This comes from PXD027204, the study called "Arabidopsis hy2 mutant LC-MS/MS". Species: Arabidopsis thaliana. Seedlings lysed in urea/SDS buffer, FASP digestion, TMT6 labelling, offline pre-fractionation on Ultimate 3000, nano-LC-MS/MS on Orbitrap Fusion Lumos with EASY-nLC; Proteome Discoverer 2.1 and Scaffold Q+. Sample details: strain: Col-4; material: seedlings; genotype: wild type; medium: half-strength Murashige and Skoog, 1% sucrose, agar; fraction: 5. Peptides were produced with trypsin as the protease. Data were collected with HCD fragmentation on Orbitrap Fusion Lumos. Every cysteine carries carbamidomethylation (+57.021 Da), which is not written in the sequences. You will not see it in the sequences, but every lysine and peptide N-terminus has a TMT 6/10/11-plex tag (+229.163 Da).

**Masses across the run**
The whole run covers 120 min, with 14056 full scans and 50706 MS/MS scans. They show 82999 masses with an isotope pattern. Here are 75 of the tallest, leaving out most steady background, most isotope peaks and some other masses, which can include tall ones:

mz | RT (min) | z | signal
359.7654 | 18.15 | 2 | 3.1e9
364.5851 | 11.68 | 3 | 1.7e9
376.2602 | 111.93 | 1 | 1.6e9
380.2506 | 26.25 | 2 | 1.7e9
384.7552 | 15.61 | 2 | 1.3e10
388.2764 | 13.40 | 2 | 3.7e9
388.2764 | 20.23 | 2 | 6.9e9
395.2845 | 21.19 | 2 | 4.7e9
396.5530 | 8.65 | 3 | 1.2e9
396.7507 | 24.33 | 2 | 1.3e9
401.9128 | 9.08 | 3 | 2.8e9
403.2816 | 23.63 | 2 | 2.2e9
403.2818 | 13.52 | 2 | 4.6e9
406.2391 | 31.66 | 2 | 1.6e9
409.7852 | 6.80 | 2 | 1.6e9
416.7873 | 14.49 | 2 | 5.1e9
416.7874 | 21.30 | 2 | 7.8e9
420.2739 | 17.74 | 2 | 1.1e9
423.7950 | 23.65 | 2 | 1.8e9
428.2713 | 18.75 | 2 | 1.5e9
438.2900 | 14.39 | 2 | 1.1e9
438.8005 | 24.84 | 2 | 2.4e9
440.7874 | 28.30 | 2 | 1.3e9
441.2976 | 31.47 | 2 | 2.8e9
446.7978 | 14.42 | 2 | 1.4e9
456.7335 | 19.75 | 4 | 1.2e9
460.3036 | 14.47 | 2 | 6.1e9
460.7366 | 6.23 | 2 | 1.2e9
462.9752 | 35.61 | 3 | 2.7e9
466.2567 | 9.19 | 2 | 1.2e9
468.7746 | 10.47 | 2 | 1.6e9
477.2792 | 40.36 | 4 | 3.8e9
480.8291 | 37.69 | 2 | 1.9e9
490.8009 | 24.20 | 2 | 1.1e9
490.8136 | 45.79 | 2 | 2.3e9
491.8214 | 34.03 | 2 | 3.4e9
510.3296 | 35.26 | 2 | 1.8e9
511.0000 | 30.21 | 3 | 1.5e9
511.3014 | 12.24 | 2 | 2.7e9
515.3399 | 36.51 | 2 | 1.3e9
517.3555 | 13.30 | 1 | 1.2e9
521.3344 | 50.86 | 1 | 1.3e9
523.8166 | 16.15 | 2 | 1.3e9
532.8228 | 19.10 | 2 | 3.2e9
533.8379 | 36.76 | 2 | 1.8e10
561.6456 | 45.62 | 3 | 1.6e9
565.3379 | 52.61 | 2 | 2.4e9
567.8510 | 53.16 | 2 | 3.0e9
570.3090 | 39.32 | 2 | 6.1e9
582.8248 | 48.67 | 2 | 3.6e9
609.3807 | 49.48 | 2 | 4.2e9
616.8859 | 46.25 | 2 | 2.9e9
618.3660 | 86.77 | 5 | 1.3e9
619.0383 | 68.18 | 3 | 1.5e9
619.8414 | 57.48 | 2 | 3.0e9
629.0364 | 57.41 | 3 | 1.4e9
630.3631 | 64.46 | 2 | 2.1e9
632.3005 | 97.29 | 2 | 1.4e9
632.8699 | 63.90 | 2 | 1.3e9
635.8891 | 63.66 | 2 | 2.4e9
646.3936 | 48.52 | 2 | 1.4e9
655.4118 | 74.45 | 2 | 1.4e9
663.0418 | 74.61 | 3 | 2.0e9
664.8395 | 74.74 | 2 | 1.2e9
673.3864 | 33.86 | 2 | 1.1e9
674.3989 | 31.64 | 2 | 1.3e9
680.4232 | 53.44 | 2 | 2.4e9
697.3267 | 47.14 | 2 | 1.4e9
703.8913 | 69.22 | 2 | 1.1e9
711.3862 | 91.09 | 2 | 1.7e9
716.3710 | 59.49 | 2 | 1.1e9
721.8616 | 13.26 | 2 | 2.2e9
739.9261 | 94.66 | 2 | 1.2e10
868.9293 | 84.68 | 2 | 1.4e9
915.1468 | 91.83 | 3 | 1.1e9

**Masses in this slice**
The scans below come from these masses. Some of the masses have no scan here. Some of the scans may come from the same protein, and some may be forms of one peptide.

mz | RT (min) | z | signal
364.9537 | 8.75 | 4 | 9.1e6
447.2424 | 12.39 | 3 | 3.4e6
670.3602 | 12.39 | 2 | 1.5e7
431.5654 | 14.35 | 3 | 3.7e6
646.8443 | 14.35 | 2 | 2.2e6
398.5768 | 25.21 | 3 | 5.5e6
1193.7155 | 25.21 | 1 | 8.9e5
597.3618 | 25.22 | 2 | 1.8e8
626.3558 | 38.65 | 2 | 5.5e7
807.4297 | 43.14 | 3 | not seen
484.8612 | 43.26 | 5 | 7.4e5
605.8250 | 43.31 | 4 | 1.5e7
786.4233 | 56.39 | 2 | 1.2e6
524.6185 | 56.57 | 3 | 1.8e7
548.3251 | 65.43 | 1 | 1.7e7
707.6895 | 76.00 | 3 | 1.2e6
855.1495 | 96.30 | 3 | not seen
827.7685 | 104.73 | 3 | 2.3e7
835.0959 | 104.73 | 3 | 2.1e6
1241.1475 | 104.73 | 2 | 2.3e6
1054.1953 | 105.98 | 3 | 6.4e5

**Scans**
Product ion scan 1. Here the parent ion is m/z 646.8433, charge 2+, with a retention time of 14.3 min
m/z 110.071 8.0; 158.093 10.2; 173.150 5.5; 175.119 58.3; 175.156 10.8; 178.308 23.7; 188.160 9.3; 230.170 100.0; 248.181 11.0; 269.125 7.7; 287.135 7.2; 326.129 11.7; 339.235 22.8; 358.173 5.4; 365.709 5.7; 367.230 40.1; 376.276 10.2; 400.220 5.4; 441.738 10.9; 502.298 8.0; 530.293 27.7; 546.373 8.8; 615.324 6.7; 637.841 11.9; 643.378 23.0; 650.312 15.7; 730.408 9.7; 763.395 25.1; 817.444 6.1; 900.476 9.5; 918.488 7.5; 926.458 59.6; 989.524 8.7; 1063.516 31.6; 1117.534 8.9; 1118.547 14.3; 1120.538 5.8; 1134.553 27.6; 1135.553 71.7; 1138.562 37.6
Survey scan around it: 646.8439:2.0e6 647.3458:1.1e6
Fragment assignments: 175.119 is y1 +R; 650.312 is y6; 763.395 is y7 +I; 926.458 is y8 +Y; 367.230 is b1 +H; 530.293 is b2 +Y; 643.378 is b3 +I; 730.408 is b4 +S; 365.709 is b4^2+; 817.444 is b5 +S; 918.488 is b6 +T; 989.524 is b7 +A; 158.093 is y1-17; 287.135 is y2-17; 358.173 is y3-17; 400.220 is b5-18^2+; 900.476 is b6-18; 339.235 is a1; 502.298 is a2; 637.841 is p-18^2+; 110.071 is Imm-H; 230.170 is cleaved tag
Proposed sequence: HYISSTAER
Confidence: 99%

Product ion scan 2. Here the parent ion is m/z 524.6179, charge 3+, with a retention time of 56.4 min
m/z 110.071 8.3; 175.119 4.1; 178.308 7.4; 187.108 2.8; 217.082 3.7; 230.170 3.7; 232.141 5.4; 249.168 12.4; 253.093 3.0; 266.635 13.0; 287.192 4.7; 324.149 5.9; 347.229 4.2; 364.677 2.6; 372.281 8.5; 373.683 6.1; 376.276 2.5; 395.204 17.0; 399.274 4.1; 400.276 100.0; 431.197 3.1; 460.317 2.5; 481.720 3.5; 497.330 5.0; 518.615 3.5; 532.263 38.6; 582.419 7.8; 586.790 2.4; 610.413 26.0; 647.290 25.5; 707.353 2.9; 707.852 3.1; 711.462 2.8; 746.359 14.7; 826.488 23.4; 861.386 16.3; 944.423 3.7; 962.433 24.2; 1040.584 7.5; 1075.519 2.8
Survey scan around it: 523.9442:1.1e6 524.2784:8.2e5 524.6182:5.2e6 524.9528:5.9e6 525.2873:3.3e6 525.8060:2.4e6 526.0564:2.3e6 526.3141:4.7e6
Fragment assignments: 175.119 is y1 +R; 232.141 is y2 +G; 395.204 is y3 +Y; 532.263 is y4 +H; 266.635 is y4^2+; 647.290 is y5 +D; 324.149 is y5^2+; 746.359 is y6 +V; 373.683 is y6^2+; 861.386 is y7 +D; 431.197 is y7^2+; 962.433 is y8 +T; 481.720 is y8^2+; 1075.519 is y9 +I; 586.790 is y10^2+ +P; 287.192 is b1 +G; 400.276 is b2 +L; 497.330 is b3 +P; 610.413 is b4 +I; 711.462 is b5 +T; 826.488 is b6 +D; 1040.584 is b8 +VD; 364.677 is y6-18^2+; 944.423 is y8-18; 372.281 is a2; 582.419 is a4; 518.615 is p-18^3+; 217.082 is TD internal; 253.093 is DH internal; 110.071 is Imm-H; 230.170 is cleaved tag
Proposed sequence: GLPITDVDHYGR
Confidence: 99%

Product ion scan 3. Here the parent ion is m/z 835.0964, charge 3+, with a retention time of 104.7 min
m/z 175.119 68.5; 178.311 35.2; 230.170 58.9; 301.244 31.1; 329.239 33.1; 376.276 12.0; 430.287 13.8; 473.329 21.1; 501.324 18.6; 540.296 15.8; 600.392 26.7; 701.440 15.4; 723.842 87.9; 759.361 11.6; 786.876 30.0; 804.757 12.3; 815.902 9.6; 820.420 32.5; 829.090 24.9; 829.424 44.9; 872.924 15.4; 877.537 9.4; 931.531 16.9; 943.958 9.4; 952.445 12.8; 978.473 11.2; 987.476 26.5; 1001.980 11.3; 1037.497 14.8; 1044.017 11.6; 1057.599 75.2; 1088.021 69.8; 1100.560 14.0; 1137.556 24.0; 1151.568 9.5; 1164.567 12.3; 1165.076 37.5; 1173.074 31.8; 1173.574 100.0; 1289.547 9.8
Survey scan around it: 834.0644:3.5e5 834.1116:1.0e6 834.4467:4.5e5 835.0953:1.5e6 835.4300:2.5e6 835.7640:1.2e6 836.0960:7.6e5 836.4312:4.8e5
Fragment assignments: 175.119 is y1 +R; 1057.599 is y10; 786.876 is y14^2+; 952.445 is y17^2+ +TTE; 1001.980 is y18^2+ +V; 1037.497 is y19^2+ +A; 1088.021 is y20^2+ +T; 329.239 is b1 +V; 430.287 is b2 +T; 501.324 is b3 +A; 600.392 is b4 +V; 701.440 is b5 +T; 931.531 is b7 +TE; 301.244 is a1; 473.329 is a3; 829.090 is p-18^3+; 829.424 is p-17^3+; 230.170 is cleaved tag
Proposed sequence: VTAVTTECAFDALNAASLLER, carrying a sodium ion in place of a proton (+21.982 Da) at an undetermined site
Confidence: 40%

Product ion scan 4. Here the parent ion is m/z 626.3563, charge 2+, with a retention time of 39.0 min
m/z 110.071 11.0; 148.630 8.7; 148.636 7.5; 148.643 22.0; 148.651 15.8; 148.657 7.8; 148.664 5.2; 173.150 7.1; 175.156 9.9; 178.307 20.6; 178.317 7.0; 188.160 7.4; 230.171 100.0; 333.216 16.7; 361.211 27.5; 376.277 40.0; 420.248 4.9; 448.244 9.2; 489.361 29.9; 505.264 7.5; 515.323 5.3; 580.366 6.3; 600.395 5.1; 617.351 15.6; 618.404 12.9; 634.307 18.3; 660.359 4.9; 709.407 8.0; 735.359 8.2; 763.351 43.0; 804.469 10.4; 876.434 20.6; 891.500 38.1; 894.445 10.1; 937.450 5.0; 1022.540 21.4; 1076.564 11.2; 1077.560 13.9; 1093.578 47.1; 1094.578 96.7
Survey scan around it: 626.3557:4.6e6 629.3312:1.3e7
Fragment assignments: 376.277 is y1 +K; 489.361 is y2 +L; 618.404 is y3 +E; 804.469 is y5 +GE; 891.500 is y6 +S; 361.211 is b1 +M; 448.244 is b2 +S; 505.264 is b3 +G; 634.307 is b4 +E; 763.351 is b5 +E; 876.434 is b6 +L; 600.395 is y3-18; 333.216 is a1; 420.248 is a2; 735.359 is a5; 617.351 is p-18^2+; 230.171 is cleaved tag
Proposed sequence: MSGEELK
Confidence: 99%

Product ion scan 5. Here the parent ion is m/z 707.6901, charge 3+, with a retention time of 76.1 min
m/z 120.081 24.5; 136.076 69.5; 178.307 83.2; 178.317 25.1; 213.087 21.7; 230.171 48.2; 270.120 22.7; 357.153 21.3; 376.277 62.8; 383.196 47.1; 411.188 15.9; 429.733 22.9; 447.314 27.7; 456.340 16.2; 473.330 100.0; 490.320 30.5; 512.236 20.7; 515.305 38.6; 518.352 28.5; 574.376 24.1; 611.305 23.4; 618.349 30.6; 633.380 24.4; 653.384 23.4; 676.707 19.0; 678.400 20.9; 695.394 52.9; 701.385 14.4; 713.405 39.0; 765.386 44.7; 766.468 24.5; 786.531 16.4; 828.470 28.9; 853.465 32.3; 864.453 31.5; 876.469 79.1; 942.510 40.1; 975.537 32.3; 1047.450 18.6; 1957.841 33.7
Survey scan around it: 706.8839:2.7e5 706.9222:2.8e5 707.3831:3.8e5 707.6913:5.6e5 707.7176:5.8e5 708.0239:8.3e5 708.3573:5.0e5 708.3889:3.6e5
Fragment assignments: 376.277 is y1 +K; 490.320 is y2 +N; 678.400 is y4 +ST; 618.349 is b4; 765.386 is b5 +M[Oxidation]; 864.453 is b6 +V; 701.385 is b5-64; 120.081 is Imm-F; 230.171 is cleaved tag
Proposed sequence: GMSIM[Oxidation]VFSTDESTNK
Confidence: 90%

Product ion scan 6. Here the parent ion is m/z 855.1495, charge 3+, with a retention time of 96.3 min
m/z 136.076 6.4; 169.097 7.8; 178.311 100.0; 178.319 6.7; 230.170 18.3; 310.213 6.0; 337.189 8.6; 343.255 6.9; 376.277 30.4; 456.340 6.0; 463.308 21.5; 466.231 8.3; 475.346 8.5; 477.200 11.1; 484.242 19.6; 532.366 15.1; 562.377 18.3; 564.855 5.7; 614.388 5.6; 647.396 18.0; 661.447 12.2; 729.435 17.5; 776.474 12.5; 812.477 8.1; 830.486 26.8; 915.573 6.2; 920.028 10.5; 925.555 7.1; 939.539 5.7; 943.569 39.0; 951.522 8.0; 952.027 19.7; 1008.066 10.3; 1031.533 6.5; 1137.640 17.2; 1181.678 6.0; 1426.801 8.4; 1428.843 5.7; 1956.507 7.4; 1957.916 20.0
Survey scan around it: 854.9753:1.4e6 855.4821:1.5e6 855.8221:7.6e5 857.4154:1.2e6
Fragment assignments: 376.277 is y1 +K; 463.308 is y2 +S; 562.377 is y3 +V; 661.447 is y4 +V; 776.474 is y5 +D; 939.539 is y6 +Y; 1137.640 is y8 +PT; 343.255 is b1 +L; 456.340 is b2 +I; 729.435 is b5 +GTD; 830.486 is b6 +T; 943.569 is b7 +I; 1426.801 is b12; 812.477 is b6-18; 925.555 is b7-18; 915.573 is a7; 169.097 is PA internal; 477.200 is DPTY internal; 484.242 is PASLD internal; 136.076 is Imm-Y; 230.170 is cleaved tag
Proposed sequence: LIGTDTIPASLDPTYDVVSK
Confidence: 99%

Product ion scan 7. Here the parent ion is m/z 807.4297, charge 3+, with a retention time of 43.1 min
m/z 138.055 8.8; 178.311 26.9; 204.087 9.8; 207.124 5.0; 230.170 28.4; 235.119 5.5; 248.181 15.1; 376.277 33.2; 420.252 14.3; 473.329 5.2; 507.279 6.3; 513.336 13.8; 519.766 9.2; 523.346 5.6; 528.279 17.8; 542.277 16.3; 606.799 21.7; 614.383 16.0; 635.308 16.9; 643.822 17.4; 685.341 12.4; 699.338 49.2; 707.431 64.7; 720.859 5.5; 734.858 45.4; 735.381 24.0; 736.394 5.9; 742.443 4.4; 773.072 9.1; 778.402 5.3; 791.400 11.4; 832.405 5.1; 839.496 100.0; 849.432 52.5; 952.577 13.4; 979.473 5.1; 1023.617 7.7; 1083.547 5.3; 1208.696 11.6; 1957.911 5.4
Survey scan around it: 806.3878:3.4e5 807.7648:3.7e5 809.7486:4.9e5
Fragment assignments: 376.277 is y1 +K; 513.336 is y2 +H; 614.383 is y3 +T; 742.443 is y4 +Q; 839.496 is y5 +P; 420.252 is y5^2+; 952.577 is y6 +L; 1023.617 is y7 +A; 1208.696 is y9 +GQ; 507.279 is b2 +YN; 849.432 is b5 +IDN; 1083.547 is b7 +PH; 542.277 is b7^2+; 606.799 is b8^2+ +E; 635.308 is b9^2+ +G; 699.338 is b10^2+ +Q; 734.858 is b11^2+ +A; 791.400 is b12^2+ +L; 832.405 is b5-17; 207.124 is PH-28 internal; 235.119 is PH internal; 230.170 is cleaved tag
Proposed sequence: YNIDNPHEGQALPQTHK
Confidence: 99%

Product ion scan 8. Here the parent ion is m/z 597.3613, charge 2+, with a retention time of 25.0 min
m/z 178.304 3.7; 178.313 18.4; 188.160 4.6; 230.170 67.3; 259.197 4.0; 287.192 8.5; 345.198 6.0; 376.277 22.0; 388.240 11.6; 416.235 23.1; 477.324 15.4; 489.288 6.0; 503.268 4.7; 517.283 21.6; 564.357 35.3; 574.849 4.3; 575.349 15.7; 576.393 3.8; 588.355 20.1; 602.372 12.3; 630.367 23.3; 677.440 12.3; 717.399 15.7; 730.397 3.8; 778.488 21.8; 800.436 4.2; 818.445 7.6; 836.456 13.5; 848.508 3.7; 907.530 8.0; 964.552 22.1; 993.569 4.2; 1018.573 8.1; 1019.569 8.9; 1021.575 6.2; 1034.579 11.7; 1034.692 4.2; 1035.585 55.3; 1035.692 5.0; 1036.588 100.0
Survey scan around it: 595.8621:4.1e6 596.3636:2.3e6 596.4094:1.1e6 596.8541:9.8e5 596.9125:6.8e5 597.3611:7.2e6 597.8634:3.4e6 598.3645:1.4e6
Fragment assignments: 376.277 is y1 +K; 477.324 is y2 +T; 564.357 is y3 +S; 677.440 is y4 +I; 778.488 is y5 +T; 907.530 is y6 +E; 287.192 is b1 +G; 416.235 is b2 +E; 517.283 is b3 +T; 630.367 is b4 +I; 717.399 is b5 +S; 818.445 is b6 +T; 800.436 is b6-18; 259.197 is a1; 388.240 is a2; 489.288 is a3; 602.372 is a4; 588.355 is p-18^2+; 230.170 is cleaved tag
Proposed sequence: GETISTK
Confidence: 99%

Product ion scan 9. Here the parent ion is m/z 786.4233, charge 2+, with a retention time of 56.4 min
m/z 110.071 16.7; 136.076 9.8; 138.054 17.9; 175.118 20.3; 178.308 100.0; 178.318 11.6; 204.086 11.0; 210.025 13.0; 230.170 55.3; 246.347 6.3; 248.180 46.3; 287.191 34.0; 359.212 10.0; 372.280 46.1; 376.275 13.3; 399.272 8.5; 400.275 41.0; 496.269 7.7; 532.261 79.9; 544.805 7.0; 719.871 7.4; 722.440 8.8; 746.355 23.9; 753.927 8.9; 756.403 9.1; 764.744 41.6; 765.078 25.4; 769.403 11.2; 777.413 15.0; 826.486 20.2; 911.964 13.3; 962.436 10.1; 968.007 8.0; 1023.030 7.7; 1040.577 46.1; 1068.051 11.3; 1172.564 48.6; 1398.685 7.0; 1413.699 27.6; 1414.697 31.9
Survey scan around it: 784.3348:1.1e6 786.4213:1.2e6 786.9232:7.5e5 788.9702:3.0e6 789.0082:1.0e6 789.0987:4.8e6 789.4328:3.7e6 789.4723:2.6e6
The same neutral mass as scan 2, at another charge and at about the same time. The peaks in common include that scan's b1, b2, b6, b8, y1, y4, y6 and y8.
Fragment assignments: 175.118 is y1 +R; 532.261 is y4 +HYG; 746.355 is y6 +VD; 962.436 is y8 +TD; 1172.564 is y10 +PI; 287.191 is b1 +G; 400.275 is b2 +L; 826.486 is b6; 1040.577 is b8 +VD; 372.280 is a2; 777.413 is p-18^2+; 110.071 is Imm-H; 136.076 is Imm-Y; 230.170 is cleaved tag
Proposed sequence: GLPITDVDHYGR
Confidence: 99%

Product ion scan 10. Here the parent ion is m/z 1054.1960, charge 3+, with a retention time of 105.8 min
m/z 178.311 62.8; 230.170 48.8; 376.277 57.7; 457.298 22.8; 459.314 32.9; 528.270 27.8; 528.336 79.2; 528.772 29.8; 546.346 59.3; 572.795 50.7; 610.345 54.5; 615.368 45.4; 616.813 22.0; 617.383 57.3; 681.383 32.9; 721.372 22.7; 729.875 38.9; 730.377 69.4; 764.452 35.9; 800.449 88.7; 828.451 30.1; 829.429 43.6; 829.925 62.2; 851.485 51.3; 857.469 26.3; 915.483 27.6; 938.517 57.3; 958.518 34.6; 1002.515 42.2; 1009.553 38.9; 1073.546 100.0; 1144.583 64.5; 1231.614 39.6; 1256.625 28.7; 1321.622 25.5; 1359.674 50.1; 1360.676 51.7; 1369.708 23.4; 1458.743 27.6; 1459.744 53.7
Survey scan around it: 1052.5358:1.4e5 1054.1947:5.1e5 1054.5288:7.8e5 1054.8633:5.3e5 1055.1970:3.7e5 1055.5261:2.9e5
Fragment assignments: 376.277 is y1 +K; 610.345 is y3 +SM[Oxidation]; 681.383 is y4 +A; 828.451 is y5 +F; 915.483 is y6 +S; 1002.515 is y7 +S; 457.298 is b3 +GGL; 528.336 is b4 +A; 615.368 is b5 +S; 800.449 is b7 +GQ; 857.469 is b8 +G; 958.518 is b9 +T; 1073.546 is b10 +D; 1144.583 is b11 +A; 1231.614 is b12 +S; 1359.674 is b13 +Q; 1458.743 is b14 +V; 459.314 is y2-64; 546.346 is y3-64; 617.383 is y4-64; 764.452 is y5-64; 851.485 is y6-64; 938.517 is y7-64; 1009.553 is y8-64; 528.270 is y8-18^2+; 528.772 is y8-17^2+; 230.170 is cleaved tag; 1360.676 is b13 M+1
Proposed sequence: GGLASGQGTDASQVQAALDMASSFASM[Oxidation]K
Confidence: 99%

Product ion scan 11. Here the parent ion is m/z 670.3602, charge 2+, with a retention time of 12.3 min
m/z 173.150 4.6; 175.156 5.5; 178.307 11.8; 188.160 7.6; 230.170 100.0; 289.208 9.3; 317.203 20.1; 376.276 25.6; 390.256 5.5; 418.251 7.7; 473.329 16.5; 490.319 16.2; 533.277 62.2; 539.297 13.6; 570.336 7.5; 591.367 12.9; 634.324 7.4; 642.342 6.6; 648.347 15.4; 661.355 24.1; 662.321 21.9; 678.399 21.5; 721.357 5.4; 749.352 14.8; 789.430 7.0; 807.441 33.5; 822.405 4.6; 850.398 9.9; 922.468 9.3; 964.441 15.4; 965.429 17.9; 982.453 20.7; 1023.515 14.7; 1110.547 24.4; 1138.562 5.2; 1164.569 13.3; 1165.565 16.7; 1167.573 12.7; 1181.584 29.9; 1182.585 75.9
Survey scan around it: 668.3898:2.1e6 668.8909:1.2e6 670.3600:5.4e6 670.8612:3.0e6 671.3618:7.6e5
Relative to scan 5, the neutral mass is about 781.34 Da lighter. Shared peaks include that scan's y1, y2 and y4.
Fragment assignments: 376.276 is y1 +K; 490.319 is y2 +N; 591.367 is y3 +T; 678.399 is y4 +S; 807.441 is y5 +E; 922.468 is y6 +D; 1023.515 is y7 +T; 317.203 is b1 +S; 418.251 is b2 +T; 533.277 is b3 +D; 662.321 is b4 +E; 749.352 is b5 +S; 850.398 is b6 +T; 964.441 is b7 +N; 789.430 is y5-18; 289.208 is a1; 390.256 is a2; 634.324 is a4; 721.357 is a5; 822.405 is a6; 661.355 is p-18^2+; 230.170 is cleaved tag
Proposed sequence: STDESTNK
Confidence: 99%

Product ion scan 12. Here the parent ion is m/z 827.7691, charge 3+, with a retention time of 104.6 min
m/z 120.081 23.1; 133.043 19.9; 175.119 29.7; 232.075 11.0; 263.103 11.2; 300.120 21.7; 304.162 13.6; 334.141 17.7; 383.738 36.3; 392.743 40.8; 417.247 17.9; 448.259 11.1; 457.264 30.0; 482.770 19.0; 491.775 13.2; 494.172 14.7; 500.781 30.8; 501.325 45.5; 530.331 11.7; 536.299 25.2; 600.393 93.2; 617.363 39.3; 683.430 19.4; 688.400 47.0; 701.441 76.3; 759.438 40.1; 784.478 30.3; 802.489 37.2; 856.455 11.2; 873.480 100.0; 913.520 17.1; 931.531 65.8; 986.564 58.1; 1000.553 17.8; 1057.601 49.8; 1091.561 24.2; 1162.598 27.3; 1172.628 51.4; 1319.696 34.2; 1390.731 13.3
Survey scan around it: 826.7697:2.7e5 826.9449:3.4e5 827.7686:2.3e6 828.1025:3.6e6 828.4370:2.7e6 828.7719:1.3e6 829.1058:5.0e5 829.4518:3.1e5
Fragment assignments: 175.119 is y1 +R; 304.162 is y2 +E; 417.247 is y3 +L; 530.331 is y4 +L; 617.363 is y5 +S; 688.400 is y6 +A; 759.438 is y7 +A; 873.480 is y8 +N; 986.564 is y9 +L; 1057.601 is y10 +A; 1172.628 is y11 +D; 1319.696 is y12 +F; 1390.731 is y13 +A; 501.325 is b3 +VTA; 600.393 is b4 +V; 701.441 is b5 +T; 802.489 is b6 +T; 931.531 is b7 +E; 1091.561 is b8 +C; 1162.598 is b9 +A; 856.455 is y8-17; 683.430 is b5-18; 784.478 is b6-18; 913.520 is b7-18; 232.075 is CA internal; 263.103 is FD internal; 334.141 is AFD internal; 494.172 is CAFD internal; 120.081 is Imm-F; 133.043 is Imm-C(cam)
Proposed sequence: VTAVTTECAFDALNAASLLER
Confidence: 99%

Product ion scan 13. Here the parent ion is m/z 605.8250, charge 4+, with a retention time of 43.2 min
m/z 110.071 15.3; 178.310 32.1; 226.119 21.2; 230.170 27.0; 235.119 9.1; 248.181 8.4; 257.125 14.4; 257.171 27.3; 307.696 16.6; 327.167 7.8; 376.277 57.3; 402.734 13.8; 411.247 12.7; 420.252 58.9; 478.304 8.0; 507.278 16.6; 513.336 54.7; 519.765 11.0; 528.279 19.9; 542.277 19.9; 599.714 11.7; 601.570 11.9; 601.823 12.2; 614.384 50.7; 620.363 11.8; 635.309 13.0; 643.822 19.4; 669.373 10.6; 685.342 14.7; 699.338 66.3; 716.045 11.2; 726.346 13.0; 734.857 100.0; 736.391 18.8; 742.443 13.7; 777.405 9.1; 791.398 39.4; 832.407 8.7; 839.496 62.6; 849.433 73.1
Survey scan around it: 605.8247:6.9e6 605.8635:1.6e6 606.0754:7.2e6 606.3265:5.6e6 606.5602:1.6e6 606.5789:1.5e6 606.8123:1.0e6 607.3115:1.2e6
Same neutral mass as scan 7, at another charge and at about the same time. Shared peaks include scan 7's b11^2+, b12^2+, y1, y2, y3, y4, y5 and y5^2+.
Fragment assignments: 376.277 is y1 +K; 513.336 is y2 +H; 257.171 is y2^2+; 614.384 is y3 +T; 307.696 is y3^2+; 742.443 is y4 +Q; 839.496 is y5 +P; 420.252 is y5^2+; 669.373 is y10^2+; 507.278 is b2 +YN; 620.363 is b3 +I; 849.433 is b5 +DN; 542.277 is b7^2+ +PH; 635.309 is b9^2+ +EG; 699.338 is b10^2+ +Q; 734.857 is b11^2+ +A; 791.398 is b12^2+ +L; 411.247 is y5-18^2+; 832.407 is b5-17; 726.346 is b11-17^2+; 601.570 is p-17^4+; 226.119 is PQ internal; 235.119 is PH internal; 257.125 is GQA internal; 327.167 is PQT internal; 110.071 is Imm-H; 230.170 is cleaved tag; 601.823 is p-17^4+ M+1
Proposed sequence: YNIDNPHEGQALPQTHK
Confidence: 99%

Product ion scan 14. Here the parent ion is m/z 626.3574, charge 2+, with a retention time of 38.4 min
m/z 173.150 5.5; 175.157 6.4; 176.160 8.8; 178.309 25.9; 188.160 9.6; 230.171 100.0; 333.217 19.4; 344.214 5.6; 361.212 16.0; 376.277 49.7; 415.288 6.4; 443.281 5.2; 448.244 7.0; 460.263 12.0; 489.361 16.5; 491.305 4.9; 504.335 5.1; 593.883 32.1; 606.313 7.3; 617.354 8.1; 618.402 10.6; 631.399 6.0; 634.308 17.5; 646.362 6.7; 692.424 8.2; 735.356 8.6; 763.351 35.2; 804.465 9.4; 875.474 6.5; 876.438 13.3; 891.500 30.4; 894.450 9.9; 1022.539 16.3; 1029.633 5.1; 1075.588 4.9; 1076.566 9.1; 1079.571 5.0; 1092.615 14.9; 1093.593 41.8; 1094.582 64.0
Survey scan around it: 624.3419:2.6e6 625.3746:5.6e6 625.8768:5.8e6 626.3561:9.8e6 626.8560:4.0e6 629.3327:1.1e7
The same precursor as scan 4. The peaks in common include that scan's b4, b5, b6, y1, y2, y3, y5 and y6.
Fragment assignments: 376.277 is y1 +K; 489.361 is y2 +L; 618.402 is y3 +E; 804.465 is y5 +GE; 891.500 is y6 +S; 361.212 is b1 +M; 448.244 is b2 +S; 634.308 is b4 +GE; 763.351 is b5 +E; 876.438 is b6 +L; 333.217 is a1; 606.313 is a4; 735.356 is a5; 617.354 is p-18^2+; 230.171 is cleaved tag
Proposed sequence: MSGEELK
Confidence: 99%

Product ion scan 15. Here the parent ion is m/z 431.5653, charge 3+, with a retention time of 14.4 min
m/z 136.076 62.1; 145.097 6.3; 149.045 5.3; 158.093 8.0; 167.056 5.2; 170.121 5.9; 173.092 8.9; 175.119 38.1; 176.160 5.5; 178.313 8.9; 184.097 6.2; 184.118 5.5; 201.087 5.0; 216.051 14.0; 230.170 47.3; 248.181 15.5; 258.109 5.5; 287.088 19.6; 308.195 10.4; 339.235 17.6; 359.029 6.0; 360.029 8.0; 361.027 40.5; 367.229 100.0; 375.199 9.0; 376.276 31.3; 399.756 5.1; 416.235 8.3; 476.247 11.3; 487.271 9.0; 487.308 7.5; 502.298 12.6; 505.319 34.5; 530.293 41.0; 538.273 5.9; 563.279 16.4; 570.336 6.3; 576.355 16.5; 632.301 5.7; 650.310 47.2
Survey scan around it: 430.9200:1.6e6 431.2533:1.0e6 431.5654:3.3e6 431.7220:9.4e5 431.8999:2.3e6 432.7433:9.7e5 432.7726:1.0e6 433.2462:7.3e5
Same neutral mass as scan 1, at another charge and at about the same time. Shared peaks include that scan's b1, b2, y1 and y6.
Fragment assignments: 175.119 is y1 +R; 375.199 is y3 +AE; 476.247 is y4 +T; 563.279 is y5 +S; 650.310 is y6 +S; 367.229 is b1 +H; 184.118 is b1^2+; 530.293 is b2 +Y; 158.093 is y1-17; 632.301 is y6-18; 339.235 is a1; 502.298 is a2; 145.097 is TA-28 internal; 173.092 is TA internal; 201.087 is AE internal; 136.076 is Imm-Y; 230.170 is cleaved tag
Proposed sequence: HYISSTAER
Confidence: 99%

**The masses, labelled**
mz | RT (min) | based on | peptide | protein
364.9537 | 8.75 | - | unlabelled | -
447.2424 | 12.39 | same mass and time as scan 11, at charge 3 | STDESTNK | ALATS
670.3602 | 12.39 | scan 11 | STDESTNK | ALATS
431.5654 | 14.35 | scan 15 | HYISSTAER | PPD5
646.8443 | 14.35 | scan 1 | HYISSTAER | PPD5
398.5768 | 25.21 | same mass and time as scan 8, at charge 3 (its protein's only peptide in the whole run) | GETISTK | RPL21A (or a close relative) (rests on one peptide)
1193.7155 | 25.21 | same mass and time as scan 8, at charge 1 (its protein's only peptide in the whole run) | GETISTK | RPL21A (or a close relative) (rests on one peptide)
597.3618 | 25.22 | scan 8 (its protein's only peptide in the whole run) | GETISTK | RPL21A (or a close relative) (rests on one peptide)
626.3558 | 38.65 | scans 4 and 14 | MSGEELK | PPD5
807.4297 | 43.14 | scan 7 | YNIDNPHEGQALPQTHK | At1g69460
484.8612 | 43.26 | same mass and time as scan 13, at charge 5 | YNIDNPHEGQALPQTHK | At1g69460
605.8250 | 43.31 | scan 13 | YNIDNPHEGQALPQTHK | At1g69460
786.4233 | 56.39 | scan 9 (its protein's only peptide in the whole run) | GLPITDVDHYGR | non-specific serine/threonine protein kinase (A0A7G2FA97) (rests on one peptide)
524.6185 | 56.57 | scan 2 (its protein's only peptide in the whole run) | GLPITDVDHYGR | non-specific serine/threonine protein kinase (A0A7G2FA97) (rests on one peptide)
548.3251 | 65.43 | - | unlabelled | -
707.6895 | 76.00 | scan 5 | GMSIM[Oxidation]VFSTDESTNK | ALATS
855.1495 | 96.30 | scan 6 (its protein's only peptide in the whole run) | LIGTDTIPASLDPTYDVVSK | CXE5 (rests on one peptide)
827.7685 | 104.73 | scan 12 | VTAVTTECAFDALNAASLLER | ALATS
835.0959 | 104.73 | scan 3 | VTAVTTECAFDALNAASLLER with a sodium ion in place of a proton (+21.982 Da); the site is not settled (only a guess) | ALATS, if the peptide is right
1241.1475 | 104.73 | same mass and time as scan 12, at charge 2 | VTAVTTECAFDALNAASLLER | ALATS
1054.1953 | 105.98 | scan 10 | GGLASGQGTDASQVQAALDMASSFASM[Oxidation]K | ALATS

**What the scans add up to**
- Scans 1, 4, 14 and 15: 2 peptides of PsbP domain-containing protein 5, chloroplastic (PPD5, P82715). These scans cover residues 85-91 and 239-247 of its 297 residues.
- Scans 5, 10, 11 and 12: 4 peptides of Alanine--tRNA ligase (ALATS, P36428). These scans cover residues 794-814, 921-935 and 974-1001 of its 1003 residues. Scan 3 may belong here too.